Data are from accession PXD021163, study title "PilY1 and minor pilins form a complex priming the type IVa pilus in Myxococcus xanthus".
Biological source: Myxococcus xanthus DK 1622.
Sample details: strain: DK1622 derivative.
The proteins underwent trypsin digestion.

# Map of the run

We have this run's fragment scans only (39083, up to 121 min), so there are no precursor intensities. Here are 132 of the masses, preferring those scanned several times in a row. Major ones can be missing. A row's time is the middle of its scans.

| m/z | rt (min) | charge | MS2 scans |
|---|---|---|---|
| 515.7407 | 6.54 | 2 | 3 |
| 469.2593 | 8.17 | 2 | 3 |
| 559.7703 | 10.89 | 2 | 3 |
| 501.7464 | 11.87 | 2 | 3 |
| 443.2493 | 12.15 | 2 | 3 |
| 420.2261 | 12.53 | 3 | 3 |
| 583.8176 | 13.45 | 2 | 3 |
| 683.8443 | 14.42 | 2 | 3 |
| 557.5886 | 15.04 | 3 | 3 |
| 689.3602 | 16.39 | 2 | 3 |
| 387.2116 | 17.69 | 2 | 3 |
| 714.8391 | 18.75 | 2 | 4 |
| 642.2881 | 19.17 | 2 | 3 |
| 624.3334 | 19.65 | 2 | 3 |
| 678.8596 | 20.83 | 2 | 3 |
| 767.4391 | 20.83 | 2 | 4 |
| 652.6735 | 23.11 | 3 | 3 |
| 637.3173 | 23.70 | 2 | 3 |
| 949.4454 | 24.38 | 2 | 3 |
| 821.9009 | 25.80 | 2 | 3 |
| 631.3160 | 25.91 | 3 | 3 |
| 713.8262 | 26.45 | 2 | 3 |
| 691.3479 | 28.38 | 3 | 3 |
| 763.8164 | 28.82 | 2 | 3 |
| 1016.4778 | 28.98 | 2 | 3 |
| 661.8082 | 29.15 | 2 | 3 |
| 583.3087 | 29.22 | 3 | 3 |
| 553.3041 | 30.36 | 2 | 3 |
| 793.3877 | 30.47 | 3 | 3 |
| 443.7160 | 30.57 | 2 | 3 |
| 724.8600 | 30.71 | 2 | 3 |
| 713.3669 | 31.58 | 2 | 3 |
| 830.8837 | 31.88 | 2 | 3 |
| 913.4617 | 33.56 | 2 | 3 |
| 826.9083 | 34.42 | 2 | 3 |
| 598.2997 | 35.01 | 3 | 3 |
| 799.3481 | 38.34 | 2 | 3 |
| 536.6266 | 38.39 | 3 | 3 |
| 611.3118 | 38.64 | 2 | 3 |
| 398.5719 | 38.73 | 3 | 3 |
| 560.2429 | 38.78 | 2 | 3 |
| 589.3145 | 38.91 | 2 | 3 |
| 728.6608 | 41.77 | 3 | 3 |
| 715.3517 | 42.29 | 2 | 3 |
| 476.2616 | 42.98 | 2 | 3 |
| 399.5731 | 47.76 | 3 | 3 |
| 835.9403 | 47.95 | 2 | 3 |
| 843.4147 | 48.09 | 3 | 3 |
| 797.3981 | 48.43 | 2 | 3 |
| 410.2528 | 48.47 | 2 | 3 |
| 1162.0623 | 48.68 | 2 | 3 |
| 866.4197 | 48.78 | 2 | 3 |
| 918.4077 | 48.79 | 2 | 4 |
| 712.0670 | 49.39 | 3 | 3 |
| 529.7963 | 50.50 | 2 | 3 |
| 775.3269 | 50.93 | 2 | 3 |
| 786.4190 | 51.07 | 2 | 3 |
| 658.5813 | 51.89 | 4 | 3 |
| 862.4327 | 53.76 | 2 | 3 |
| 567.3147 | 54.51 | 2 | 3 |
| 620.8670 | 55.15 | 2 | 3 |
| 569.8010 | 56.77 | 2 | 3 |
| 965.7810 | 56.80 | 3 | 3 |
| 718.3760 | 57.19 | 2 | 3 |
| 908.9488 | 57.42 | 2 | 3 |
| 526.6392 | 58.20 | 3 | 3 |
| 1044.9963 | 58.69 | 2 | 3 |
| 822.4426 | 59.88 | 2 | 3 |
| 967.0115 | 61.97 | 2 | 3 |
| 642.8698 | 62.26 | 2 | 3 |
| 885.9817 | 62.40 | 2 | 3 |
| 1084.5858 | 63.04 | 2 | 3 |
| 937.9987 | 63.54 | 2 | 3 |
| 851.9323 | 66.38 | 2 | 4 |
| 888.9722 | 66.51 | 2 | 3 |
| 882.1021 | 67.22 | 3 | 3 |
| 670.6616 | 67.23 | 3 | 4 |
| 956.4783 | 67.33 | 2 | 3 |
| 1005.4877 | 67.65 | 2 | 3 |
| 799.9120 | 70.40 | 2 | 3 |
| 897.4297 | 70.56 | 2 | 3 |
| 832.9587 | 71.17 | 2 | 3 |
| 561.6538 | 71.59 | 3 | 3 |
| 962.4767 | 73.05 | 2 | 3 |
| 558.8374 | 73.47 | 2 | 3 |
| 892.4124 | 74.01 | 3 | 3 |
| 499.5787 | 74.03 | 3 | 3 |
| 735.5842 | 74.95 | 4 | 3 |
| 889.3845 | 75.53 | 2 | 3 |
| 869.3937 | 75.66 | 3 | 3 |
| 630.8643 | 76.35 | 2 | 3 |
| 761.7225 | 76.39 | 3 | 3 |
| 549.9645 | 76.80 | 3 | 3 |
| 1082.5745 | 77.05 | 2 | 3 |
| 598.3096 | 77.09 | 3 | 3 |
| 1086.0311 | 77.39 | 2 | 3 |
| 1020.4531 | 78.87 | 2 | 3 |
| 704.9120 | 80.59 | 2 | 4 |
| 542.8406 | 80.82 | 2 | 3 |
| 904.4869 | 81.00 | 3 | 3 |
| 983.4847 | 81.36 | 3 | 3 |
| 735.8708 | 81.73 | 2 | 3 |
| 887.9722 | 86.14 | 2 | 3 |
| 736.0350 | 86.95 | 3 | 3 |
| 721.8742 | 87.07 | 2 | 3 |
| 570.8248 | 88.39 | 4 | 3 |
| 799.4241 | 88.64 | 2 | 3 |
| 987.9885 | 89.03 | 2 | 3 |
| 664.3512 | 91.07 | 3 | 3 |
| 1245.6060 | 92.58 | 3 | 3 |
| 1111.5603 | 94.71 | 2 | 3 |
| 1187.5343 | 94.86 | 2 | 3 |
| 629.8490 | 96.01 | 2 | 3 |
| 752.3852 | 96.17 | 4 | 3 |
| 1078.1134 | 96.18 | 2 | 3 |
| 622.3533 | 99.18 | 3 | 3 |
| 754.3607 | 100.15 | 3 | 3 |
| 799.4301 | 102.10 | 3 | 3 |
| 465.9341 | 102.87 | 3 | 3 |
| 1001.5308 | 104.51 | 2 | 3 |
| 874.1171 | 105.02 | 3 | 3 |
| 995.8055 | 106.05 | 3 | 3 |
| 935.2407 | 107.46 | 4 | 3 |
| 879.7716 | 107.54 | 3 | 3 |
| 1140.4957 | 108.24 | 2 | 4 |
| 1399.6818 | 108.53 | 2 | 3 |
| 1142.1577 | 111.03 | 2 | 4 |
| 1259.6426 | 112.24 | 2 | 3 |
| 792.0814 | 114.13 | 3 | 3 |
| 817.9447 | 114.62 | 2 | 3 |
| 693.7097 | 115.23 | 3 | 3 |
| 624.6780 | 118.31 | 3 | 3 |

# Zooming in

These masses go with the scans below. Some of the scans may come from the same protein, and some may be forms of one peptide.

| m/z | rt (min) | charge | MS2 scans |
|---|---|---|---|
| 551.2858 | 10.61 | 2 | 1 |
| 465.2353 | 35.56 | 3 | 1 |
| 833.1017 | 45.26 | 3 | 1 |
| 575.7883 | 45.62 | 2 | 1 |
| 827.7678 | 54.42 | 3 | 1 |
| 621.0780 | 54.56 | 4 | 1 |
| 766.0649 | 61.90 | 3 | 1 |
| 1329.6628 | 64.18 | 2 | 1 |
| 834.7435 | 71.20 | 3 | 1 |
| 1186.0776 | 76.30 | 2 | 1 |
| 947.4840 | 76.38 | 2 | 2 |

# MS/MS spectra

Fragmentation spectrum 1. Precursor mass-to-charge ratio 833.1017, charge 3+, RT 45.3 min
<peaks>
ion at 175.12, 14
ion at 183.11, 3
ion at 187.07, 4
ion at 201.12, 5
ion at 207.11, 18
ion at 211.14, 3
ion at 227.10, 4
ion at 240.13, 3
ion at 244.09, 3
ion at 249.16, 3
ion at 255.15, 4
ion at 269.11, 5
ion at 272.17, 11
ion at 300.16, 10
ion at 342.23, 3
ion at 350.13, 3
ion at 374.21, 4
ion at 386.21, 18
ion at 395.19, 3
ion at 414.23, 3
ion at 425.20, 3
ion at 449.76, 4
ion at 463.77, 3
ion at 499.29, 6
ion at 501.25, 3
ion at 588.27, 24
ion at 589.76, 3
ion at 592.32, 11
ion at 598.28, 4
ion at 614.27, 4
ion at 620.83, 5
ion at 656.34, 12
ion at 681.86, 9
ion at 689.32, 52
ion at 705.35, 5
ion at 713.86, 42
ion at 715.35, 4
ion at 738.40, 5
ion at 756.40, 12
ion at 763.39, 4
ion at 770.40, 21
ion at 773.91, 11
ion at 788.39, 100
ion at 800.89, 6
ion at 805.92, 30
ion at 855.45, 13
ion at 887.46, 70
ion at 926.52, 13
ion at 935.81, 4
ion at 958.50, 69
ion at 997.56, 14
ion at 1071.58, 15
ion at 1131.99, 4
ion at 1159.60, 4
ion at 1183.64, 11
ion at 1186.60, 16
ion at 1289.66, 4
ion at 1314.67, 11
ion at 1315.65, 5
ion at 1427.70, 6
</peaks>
Assignments:
ion	m/z
y1	175.12
internal-VT-H2O	183.11
internal-GE	187.07
internal-VT	201.12
internal-PL	211.14
internal-GEG	244.09
y2-NH3	255.15
y2	272.17
internal-ADL	300.16
b3	342.23
y3	386.21
b8 2+	414.23
b9 2+	463.77
b10 2+	499.29
y4	501.25
y5	588.27
b12 2+	592.32
b13 2+	620.83
b14 2+	656.34
y6	689.32
b15-NH3 2+	705.35
b15 2+	713.86
b7-H2O	738.40
b16 2+	770.40
y7	788.39
b17 2+	805.92
b18 2+	855.45
y8	887.46
b9	926.52
y9	958.50
b10	997.56
y10	1071.58
b12	1183.64
y11	1186.60
y13	1314.67
Candidate: GKRPLM[+15.9949]GAVAGEGADLAVVTSDNPR, 0.99
Source protein: UDP-N-acetylmuramoyl-L-alanyl-D-glutamate--2,6-diaminopimelate ligase (murE, Q1D0S5)

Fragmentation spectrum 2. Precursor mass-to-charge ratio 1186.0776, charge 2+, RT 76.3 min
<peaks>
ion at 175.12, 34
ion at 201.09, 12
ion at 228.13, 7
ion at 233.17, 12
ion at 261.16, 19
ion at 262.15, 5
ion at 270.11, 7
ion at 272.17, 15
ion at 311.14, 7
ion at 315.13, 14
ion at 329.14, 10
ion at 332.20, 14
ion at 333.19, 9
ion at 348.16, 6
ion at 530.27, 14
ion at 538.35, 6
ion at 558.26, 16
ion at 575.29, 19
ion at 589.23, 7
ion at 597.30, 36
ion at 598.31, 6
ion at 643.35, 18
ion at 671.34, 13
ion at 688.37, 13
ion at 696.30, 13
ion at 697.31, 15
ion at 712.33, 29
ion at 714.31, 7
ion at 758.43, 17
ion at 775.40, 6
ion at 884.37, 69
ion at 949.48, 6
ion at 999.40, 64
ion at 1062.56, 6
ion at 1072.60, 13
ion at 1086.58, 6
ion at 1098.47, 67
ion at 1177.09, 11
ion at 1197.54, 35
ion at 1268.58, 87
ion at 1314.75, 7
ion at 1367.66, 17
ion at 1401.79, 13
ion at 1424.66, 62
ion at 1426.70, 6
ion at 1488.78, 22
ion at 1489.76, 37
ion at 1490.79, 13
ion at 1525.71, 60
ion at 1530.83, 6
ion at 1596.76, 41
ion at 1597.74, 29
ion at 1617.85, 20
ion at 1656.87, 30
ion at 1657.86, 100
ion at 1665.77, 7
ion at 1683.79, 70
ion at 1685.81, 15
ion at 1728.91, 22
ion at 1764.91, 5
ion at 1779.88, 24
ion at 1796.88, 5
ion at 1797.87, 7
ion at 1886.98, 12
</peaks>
Assignments:
ion	m/z
y1	175.12
internal-AE	201.09
internal-NL	228.13
a2	233.17
b2	261.16
y2	262.15
internal-AEN	315.13
b3	332.20
y3	333.19
internal-FAE	348.16
b5-NH3	558.26
b5	575.29
y5	597.30
b6-NH3	671.34
b6	688.37
y6	712.33
b7	775.40
y8	884.37
y9	999.40
y10	1098.47
prec-H2O 2+	1177.09
y11	1197.54
y12	1268.58
y13	1367.66
y14	1424.66
y15	1525.71
y16	1596.76
y17-H2O	1665.77
y17	1683.79
y18	1796.88
y18 13C	1797.87
Candidate: LFAENLSATGVAVVN[+0.9840]GDDTYASR, 0.99
Source protein: UDP-N-acetylmuramoyl-L-alanyl-D-glutamate--2,6-diaminopimelate ligase (murE, Q1D0S5)

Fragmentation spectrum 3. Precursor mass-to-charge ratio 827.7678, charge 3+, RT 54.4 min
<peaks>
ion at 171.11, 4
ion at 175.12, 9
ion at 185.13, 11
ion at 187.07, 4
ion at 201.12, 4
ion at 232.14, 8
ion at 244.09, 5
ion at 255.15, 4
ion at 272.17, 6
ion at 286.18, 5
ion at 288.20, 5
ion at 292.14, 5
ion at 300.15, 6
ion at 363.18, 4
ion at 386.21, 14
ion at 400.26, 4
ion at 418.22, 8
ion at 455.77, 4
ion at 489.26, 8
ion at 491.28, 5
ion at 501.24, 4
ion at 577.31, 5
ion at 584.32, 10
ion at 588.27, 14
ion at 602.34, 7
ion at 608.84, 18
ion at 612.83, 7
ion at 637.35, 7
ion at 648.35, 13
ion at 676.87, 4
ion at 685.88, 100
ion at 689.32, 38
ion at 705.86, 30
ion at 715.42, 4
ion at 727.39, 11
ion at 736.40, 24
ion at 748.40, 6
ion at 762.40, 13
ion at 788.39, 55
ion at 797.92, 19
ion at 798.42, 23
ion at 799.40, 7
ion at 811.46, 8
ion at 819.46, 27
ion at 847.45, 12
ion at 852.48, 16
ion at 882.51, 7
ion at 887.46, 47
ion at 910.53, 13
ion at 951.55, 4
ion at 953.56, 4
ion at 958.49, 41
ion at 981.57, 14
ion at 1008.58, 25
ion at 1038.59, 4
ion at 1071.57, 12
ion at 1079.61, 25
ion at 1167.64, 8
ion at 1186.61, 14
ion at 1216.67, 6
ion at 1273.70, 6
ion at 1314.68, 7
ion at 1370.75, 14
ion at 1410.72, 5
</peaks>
Compared with scan 1, this peptide measures about 16.00 Da lighter. Shared peaks include that scan's y4, y5, y6, y7, y8, y9, y10 and y11. Shifted by that mass, divided by the ion's charge: scan 1's b9 to 910.53, b9 2+ to 455.77, b10 to 981.57, b10 2+ to 491.28, b12 to 1167.64.
Assignments:
ion	m/z
internal-AV	171.11
y1	175.12
internal-LA	185.13
internal-GE	187.07
internal-VT	201.12
internal-GEG	244.09
y2-NH3	255.15
y2	272.17
internal-ADL	300.15
y3	386.21
b9 2+	455.77
b10 2+	491.28
y4	501.24
b12 2+	584.32
y5	588.27
b13 2+	612.83
b14 2+	648.35
y6	689.32
b15 2+	705.86
b16 2+	762.40
y7	788.39
b17 2+	797.92
b17 2+ 13C	798.42
b8	811.46
b18 2+	847.45
y8	887.46
b9	910.53
y9	958.49
b10	981.57
b11	1038.59
y10	1071.57
b12	1167.64
y11	1186.61
b15	1410.72
Candidate: GKRPLMGAVAGEGADLAVVTSDNPR, 0.99
Source protein: UDP-N-acetylmuramoyl-L-alanyl-D-glutamate--2,6-diaminopimelate ligase (murE, Q1D0S5)

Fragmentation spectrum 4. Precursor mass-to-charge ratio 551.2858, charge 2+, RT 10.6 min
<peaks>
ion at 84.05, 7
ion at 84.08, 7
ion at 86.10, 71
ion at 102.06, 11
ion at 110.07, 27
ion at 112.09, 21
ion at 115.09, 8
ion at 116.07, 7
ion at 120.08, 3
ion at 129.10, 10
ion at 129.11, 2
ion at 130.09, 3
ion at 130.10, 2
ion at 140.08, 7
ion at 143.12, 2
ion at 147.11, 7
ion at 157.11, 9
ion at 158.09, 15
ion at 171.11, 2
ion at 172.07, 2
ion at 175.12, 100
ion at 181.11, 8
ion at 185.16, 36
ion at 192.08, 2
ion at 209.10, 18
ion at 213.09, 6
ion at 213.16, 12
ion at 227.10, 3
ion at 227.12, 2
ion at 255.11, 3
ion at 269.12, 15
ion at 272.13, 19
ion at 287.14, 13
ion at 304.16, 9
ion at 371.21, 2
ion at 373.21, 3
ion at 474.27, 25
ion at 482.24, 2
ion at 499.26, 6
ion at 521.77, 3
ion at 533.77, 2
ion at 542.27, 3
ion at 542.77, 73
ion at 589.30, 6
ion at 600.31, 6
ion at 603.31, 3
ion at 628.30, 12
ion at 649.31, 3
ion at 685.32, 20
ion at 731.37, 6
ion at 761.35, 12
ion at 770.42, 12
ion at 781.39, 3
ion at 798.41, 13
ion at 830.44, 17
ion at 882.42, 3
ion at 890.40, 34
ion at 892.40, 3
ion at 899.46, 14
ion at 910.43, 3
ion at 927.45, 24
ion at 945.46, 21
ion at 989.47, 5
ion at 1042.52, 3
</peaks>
Assignments:
ion	m/z
Imm-E-H2O	84.05
Imm-L/I	86.10
Imm-E	102.06
Imm-R-NH3	112.09
a1	129.11
internal-GI-CO	143.12
y1-H2O	157.11
y1-NH3	158.09
internal-GI	171.11
y1	175.12
b2-NH3	255.11
b2	272.13
y2-NH3	287.14
y2	304.16
b3	371.21
y4	474.27
b4-NH3	482.24
b4	499.26
prec-H2O 2+	542.27
prec-NH3 2+	542.77
a5	600.31
y5	603.31
b5	628.30
b6	685.32
y6	731.37
a7	770.42
b7-NH3	781.39
b7	798.41
y7	830.44
a8	899.46
b8-NH3	910.43
b8	927.45
y8	945.46
Candidate: RDVQEGIER, 0.99
Source protein: UDP-N-acetylmuramoyl-L-alanyl-D-glutamate--2,6-diaminopimelate ligase (murE, Q1D0S5)
Looks chimeric with: IVEGDNNSVR (2+, m/z 551.78): b2 213.16, y5 589.30, y7 761.35, y8 890.40, y9 989.47

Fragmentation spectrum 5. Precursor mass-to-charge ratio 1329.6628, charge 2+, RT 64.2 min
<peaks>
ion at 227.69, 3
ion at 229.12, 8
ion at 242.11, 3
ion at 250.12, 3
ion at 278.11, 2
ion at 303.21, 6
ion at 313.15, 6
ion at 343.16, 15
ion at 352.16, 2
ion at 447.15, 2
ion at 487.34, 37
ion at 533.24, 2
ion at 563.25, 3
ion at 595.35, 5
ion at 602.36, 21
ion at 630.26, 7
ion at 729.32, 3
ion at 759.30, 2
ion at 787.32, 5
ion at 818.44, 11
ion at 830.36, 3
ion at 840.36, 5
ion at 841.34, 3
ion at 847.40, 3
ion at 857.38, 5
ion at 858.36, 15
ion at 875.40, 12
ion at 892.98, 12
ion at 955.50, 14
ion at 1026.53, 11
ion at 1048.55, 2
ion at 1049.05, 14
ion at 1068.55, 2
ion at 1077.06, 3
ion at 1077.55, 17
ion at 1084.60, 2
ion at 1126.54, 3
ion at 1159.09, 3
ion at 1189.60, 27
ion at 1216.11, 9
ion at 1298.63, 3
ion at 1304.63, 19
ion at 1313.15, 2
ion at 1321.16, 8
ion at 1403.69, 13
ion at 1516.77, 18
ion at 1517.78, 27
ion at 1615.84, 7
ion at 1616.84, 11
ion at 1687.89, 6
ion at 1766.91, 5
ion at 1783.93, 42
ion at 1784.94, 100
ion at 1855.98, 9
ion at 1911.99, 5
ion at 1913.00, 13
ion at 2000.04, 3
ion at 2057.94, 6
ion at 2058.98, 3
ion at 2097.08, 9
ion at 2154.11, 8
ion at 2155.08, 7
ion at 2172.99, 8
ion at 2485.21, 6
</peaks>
Assignments:
ion	m/z
b2	229.12
internal-GPS	242.11
internal-NY-CO	250.12
internal-NY	278.11
y2	303.21
internal-PSGA	313.15
b3	343.16
y4	487.34
b5	563.25
internal-PAVLVD	595.35
y5	602.36
b7-H2O	729.32
b8-NH3	787.32
y7	818.44
a9	847.40
b9-H2O	857.38
b9-NH3	858.36
b9	875.40
y8	955.50
y9	1026.53
y20 2+	1048.55
y21-NH3 2+	1068.55
y21 2+	1077.06
y10	1189.60
y11	1304.63
prec-NH3 2+	1321.16
y12	1403.69
y13	1516.77
y13 13C	1517.78
y14	1615.84
y14 13C	1616.84
y16-NH3	1766.91
y16	1783.93
y18	1911.99
Candidate: VENYGPSGAPAVLVDYAHTDDALKR, 0.99
Source protein: UDP-N-acetylmuramoyl-L-alanyl-D-glutamate--2,6-diaminopimelate ligase (murE, Q1D0S5)

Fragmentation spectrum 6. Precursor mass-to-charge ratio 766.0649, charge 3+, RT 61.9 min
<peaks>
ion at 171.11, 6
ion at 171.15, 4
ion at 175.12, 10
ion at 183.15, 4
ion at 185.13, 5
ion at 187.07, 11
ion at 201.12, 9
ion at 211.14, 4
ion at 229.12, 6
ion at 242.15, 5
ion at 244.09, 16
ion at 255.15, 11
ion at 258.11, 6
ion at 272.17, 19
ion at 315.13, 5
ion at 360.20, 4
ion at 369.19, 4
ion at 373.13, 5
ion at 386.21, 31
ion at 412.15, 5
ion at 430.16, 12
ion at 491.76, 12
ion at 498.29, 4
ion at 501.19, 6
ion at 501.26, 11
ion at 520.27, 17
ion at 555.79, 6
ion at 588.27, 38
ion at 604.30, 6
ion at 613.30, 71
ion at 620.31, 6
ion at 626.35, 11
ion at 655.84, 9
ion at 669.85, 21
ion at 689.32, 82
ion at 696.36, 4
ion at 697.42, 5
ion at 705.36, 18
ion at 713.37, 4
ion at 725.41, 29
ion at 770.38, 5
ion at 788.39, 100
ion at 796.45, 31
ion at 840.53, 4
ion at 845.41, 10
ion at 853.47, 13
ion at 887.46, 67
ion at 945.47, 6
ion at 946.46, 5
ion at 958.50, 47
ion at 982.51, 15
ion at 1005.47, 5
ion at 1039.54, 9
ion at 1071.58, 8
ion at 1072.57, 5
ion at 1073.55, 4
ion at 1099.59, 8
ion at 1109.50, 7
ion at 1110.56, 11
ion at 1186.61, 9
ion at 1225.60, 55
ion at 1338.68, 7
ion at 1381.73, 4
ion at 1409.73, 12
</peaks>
Relative to scan 3, the neutral mass is about 185.11 Da lighter. Shared peaks include that scan's y3, y5, y6, y7, y8, y9, y10 and y11. Moved by the same mass: scan 3's b8 to 626.35 (b6 here), b9 to 725.41 (b7 here), b10 to 796.45 (b8 here), b11 to 853.47 (b9 here), b12 to 982.51 (b10 here).
Assignments:
ion	m/z
internal-AV	171.11
y1	175.12
internal-PL-CO	183.15
internal-LA	185.13
internal-GE	187.07
internal-VT	201.12
internal-PL	211.14
internal-DL	229.12
internal-AVA	242.15
internal-GEG	244.09
y2-NH3	255.15
internal-AGE	258.11
y2	272.17
internal-AGEG	315.13
y3-NH3	369.19
internal-EGAD	373.13
y3	386.21
b10 2+	491.76
b4	498.29
b11 2+	520.27
b12 2+	555.79
y5	588.27
b13-H2O 2+	604.30
b13 2+	613.30
b6	626.35
b14 2+	669.85
y6	689.32
b15-H2O 2+	696.36
a7	697.42
b15 2+	705.36
b7	725.41
y7-H2O	770.38
y7	788.39
b8	796.45
b9	853.47
y8	887.46
y9	958.50
b10	982.51
b11	1039.54
y10	1071.58
y11	1186.61
b13	1225.60
b14	1338.68
a15	1381.73
b15	1409.73
Candidate: RPLMGAVAGEGADLAVVTSDNPR, 0.99
Source protein: UDP-N-acetylmuramoyl-L-alanyl-D-glutamate--2,6-diaminopimelate ligase (murE, Q1D0S5)

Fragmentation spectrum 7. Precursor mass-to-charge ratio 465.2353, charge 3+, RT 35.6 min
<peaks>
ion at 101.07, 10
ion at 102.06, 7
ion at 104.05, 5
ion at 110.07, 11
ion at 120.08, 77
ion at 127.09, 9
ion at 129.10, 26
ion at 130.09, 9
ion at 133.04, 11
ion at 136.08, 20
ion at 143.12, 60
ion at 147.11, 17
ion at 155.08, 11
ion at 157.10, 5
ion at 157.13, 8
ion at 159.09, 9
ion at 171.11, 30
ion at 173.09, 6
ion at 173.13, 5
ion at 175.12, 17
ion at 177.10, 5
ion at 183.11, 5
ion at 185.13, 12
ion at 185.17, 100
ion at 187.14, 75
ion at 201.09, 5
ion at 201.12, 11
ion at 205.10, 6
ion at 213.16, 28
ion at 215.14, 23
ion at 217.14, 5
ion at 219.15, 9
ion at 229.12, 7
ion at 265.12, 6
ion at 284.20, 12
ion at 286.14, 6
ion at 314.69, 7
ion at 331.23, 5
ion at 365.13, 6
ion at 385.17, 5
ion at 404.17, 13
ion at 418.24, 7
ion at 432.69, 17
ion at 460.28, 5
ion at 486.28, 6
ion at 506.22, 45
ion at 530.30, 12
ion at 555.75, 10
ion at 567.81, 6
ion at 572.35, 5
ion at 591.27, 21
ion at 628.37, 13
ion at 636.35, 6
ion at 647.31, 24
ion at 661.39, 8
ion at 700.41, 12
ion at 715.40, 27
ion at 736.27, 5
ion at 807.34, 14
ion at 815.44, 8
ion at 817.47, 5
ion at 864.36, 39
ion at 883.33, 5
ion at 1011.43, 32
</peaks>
Assignments:
ion	m/z
Imm-F	120.08
y1-H2O	129.10
y1-NH3	130.09
Imm-C(cam)	133.04
internal-AV-CO	143.12
y1	147.11
internal-IA-CO	157.13
internal-AV	171.11
internal-FG-CO	177.10
internal-IA	185.13
a2	185.17
internal-FG	205.10
b2	213.16
b3	284.20
internal-FGC[+57.0215]	365.13
y7 2+	404.17
y3	418.24
y8 2+	432.69
y9 2+	506.22
y10 2+	555.75
y11 2+	591.27
y6	647.31
y7	807.34
y8	864.36
y9	1011.43
Candidate: VIAVFGC[+57.0215]GGDRDK, 0.99
Source protein: UDP-N-acetylmuramoyl-L-alanyl-D-glutamate--2,6-diaminopimelate ligase (murE, Q1D0S5)
Looks chimeric with: TLSPAELAK (2+, m/z 465.27): b2 215.14, y3 331.23, y4 460.28, y6 628.37, y7 715.40

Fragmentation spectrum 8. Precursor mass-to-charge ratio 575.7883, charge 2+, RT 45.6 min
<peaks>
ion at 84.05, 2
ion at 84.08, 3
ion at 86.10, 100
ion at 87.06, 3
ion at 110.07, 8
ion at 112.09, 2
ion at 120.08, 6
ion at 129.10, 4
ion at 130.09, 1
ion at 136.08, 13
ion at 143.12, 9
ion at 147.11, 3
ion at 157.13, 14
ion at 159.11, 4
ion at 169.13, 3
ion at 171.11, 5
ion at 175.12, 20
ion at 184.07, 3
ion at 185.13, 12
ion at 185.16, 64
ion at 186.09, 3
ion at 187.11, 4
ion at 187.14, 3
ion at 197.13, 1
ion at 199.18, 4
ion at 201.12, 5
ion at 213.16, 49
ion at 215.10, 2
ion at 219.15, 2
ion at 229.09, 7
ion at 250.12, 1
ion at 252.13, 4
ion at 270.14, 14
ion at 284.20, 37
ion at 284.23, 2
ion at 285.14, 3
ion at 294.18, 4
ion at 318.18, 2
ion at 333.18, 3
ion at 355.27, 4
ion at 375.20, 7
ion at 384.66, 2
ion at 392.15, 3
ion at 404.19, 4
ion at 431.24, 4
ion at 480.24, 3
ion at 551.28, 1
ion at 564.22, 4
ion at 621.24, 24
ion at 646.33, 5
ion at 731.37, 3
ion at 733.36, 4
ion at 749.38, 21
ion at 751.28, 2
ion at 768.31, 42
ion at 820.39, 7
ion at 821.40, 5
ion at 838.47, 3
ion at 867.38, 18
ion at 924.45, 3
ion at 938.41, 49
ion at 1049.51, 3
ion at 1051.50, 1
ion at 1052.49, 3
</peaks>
Compared with scan 7, this peptide measures about 243.12 Da lighter. Shared peaks include that scan's b2 and b3. Shifted by that mass: scan 7's y3 to 175.12 (y1 here), y6 to 404.19 (y4 here), y7 to 564.22 (y5 here), y8 to 621.24 (y6 here), y9 to 768.31 (y7 here).
Assignments:
ion	m/z
Imm-L/I	86.10
Imm-R-NH3	112.09
Imm-F	120.08
internal-AV-CO	143.12
internal-IA-CO	157.13
internal-AV	171.11
y1	175.12
internal-IA	185.13
a2	185.16
b2	213.16
b3	284.20
internal-AVF	318.18
y7 2+	384.66
y4	404.19
y5	564.22
y6	621.24
y7-NH3	751.28
y7	768.31
y8	867.38
y9	938.41
y10	1051.50
Candidate: VIAVFGC[+57.0215]GGDR, 0.99
Source protein: UDP-N-acetylmuramoyl-L-alanyl-D-glutamate--2,6-diaminopimelate ligase (murE, Q1D0S5)

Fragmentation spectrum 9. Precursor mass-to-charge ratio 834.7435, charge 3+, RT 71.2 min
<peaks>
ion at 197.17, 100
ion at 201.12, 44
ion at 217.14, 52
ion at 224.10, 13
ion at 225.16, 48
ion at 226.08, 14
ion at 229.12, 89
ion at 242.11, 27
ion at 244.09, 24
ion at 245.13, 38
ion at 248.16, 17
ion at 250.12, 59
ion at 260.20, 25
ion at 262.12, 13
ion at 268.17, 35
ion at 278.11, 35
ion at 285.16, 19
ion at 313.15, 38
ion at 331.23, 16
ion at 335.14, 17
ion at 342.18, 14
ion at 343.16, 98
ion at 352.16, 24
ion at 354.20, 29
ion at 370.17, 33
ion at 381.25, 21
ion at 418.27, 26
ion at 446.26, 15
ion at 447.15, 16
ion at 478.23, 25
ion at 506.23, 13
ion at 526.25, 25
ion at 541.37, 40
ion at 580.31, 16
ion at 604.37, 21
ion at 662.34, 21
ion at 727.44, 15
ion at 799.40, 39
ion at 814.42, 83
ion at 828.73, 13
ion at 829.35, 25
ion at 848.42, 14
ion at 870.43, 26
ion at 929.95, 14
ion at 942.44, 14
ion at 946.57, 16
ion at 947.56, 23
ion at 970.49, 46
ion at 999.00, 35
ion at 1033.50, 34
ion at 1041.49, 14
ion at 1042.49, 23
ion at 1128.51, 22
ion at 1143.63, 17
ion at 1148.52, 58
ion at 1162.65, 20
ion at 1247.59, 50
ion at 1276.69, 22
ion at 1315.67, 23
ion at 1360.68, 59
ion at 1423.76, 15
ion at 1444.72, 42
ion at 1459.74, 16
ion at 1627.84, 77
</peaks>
Relative to scan 5, this peptide measures about 156.10 Da lighter. The peaks in common include scan 5's b2 and b3. Moved by the same mass: scan 5's y4 to 331.23 (y3 here), y5 to 446.26 (y4 here), y7 to 662.34 (y6 here), y8 to 799.40 (y7 here), y9 to 870.43 (y8 here).
Assignments:
ion	m/z
a2	201.12
internal-GPS-H2O	224.10
internal-EN-H2O	226.08
b2	229.12
internal-GPS	242.11
internal-EN	244.09
internal-NY-CO	250.12
y2	260.20
internal-PAV	268.17
internal-NY	278.11
internal-PSGA	313.15
y3	331.23
internal-NYG	335.14
b3	343.16
internal-PAVL	381.25
y4	446.26
a4	478.23
b4	506.23
y6	662.34
y7	799.40
y15 2+	814.42
y8	870.43
y19 2+	970.49
y20 2+	999.00
y9	1033.50
y10	1148.52
y11	1247.59
y12	1360.68
y13	1459.74
y15	1627.84
Candidate: VENYGPSGAPAVLVDYAHTDDALK, 0.99
Source protein: UDP-N-acetylmuramoyl-L-alanyl-D-glutamate--2,6-diaminopimelate ligase (murE, Q1D0S5)

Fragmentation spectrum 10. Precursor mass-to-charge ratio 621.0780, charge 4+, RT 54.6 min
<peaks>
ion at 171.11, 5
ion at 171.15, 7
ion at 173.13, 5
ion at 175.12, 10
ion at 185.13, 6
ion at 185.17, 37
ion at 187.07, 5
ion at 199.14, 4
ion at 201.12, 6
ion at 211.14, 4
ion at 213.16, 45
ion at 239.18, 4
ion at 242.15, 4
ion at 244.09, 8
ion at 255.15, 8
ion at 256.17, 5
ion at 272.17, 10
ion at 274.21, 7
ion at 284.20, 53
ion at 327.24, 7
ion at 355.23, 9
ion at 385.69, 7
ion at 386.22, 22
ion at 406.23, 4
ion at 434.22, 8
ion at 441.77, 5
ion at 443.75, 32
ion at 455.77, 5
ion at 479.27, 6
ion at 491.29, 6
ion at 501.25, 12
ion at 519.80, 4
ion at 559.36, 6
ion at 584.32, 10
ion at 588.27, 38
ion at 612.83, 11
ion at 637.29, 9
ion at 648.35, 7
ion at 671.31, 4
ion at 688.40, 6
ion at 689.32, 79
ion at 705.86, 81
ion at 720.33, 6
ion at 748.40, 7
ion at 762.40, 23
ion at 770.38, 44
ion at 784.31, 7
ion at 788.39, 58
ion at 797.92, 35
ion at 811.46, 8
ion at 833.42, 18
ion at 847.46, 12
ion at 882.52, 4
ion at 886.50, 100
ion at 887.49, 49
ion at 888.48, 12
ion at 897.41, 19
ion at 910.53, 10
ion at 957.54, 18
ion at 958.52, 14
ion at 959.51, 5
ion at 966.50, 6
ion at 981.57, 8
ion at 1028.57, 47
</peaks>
Same neutral mass as scan 3, at another charge and at about the same time. Recurring here: that scan's b17 2+, b18 2+, y1, y2, y3, y5, y6 and y7.
Assignments:
ion	m/z
internal-AV	171.11
internal-VV-CO	171.15
internal-VT-CO	173.13
y1	175.12
internal-LA	185.13
internal-GE	187.07
internal-VV	199.14
internal-VT	201.12
internal-PL	211.14
internal-AVA	242.15
internal-GEG	244.09
y2-NH3	255.15
y2	272.17
y7-H2O 2+	385.69
y3	386.22
b8 2+	406.23
b9 2+	455.77
b10 2+	491.29
b11 2+	519.80
b12 2+	584.32
y5	588.27
b13 2+	612.83
b14 2+	648.35
y6-H2O	671.31
y6	689.32
b15 2+	705.86
b16 2+	762.40
y7-H2O	770.38
y7	788.39
b17 2+	797.92
b8	811.46
b18 2+	847.46
b19-NH3 2+	888.48
b9	910.53
b10	981.57
Candidate: GKRPLMGAVAGEGADLAVVTSDNPR, 0.99
Source protein: UDP-N-acetylmuramoyl-L-alanyl-D-glutamate--2,6-diaminopimelate ligase (murE, Q1D0S5)
Looks chimeric with: VLAAPTEALTVR (2+, m/z 620.87): b2 213.16, b3 284.20, b4 355.23, y5 559.36, y6 688.40, y8 886.50, y9 957.54, y10 1028.57

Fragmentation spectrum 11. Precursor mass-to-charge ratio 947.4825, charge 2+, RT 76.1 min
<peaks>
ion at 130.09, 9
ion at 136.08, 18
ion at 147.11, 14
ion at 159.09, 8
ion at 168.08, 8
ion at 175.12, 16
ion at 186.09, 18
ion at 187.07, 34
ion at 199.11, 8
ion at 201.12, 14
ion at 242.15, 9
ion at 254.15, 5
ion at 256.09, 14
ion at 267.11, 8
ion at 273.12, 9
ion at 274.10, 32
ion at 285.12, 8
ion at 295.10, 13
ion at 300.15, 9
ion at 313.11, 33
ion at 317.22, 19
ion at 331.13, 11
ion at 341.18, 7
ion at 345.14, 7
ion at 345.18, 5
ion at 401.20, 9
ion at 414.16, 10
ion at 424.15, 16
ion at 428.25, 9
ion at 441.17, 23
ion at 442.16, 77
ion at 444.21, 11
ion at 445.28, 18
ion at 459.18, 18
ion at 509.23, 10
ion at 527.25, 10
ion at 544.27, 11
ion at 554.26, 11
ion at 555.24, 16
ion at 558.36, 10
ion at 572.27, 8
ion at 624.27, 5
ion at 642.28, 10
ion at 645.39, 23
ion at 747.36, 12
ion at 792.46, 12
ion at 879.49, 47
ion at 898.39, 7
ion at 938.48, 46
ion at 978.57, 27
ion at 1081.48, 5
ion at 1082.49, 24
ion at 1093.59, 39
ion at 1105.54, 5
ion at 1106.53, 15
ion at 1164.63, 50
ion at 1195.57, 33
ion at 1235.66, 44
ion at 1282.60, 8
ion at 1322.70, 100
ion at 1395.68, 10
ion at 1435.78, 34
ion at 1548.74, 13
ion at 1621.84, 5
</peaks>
Assignments:
ion	m/z
y1-NH3	130.09
y1	147.11
b2-H2O	168.08
b2	186.09
internal-GE	187.07
internal-IS	201.12
internal-LQ	242.15
b3-NH3	256.09
b3	273.12
internal-SGE	274.10
internal-GEI	300.15
b4-NH3	313.11
y3	317.22
internal-GSGE	331.13
internal-SAAD	345.14
internal-EISA	401.20
y4-NH3	428.25
b5-H2O	441.17
b5-NH3	442.16
y4	445.28
b5	459.18
a6	544.27
b6-H2O	554.26
b6-NH3	555.24
y5	558.36
b6	572.27
b7-NH3	642.28
y6	645.39
y7	792.46
y8	879.49
b10-H2O	898.39
prec-H2O 2+	938.48
y9	978.57
y10	1093.59
y11	1164.63
y12	1235.66
y13	1322.70
y14	1435.78
y16	1621.84
Candidate: QGSGEISAADVSFSLQGIK, 0.99
Source protein: UDP-N-acetylmuramoyl-L-alanyl-D-glutamate--2,6-diaminopimelate ligase (murE, Q1D0S5)

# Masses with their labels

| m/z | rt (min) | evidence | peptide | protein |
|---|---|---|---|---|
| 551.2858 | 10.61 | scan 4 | RDVQEGIER | murE |
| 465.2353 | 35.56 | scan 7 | VIAVFGC[+57.0215]GGDRDK | murE |
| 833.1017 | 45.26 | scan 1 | GKRPLM[+15.9949]GAVAGEGADLAVVTSDNPR | murE |
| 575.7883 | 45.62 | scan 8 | VIAVFGC[+57.0215]GGDR | murE |
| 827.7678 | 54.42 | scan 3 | GKRPLMGAVAGEGADLAVVTSDNPR | murE |
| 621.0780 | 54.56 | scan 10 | GKRPLMGAVAGEGADLAVVTSDNPR | murE |
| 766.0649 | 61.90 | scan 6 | RPLMGAVAGEGADLAVVTSDNPR | murE |
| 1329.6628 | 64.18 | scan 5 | VENYGPSGAPAVLVDYAHTDDALKR | murE |
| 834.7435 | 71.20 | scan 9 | VENYGPSGAPAVLVDYAHTDDALK | murE |
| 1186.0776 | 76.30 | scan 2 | LFAENLSATGVAVVN[+0.9840]GDDTYASR | murE |
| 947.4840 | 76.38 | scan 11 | QGSGEISAADVSFSLQGIK | murE |

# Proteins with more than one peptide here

- Scans 1, 2, 3, 4, 5, 6, 7, 8, 9, 10 and 11: 9 peptides of UDP-N-acetylmuramoyl-L-alanyl-D-glutamate--2,6-diaminopimelate ligase (murE, Q1D0S5). These scans cover residues 222-244, 262-280, 320-328, 339-363 and 376-413 of its 507 residues.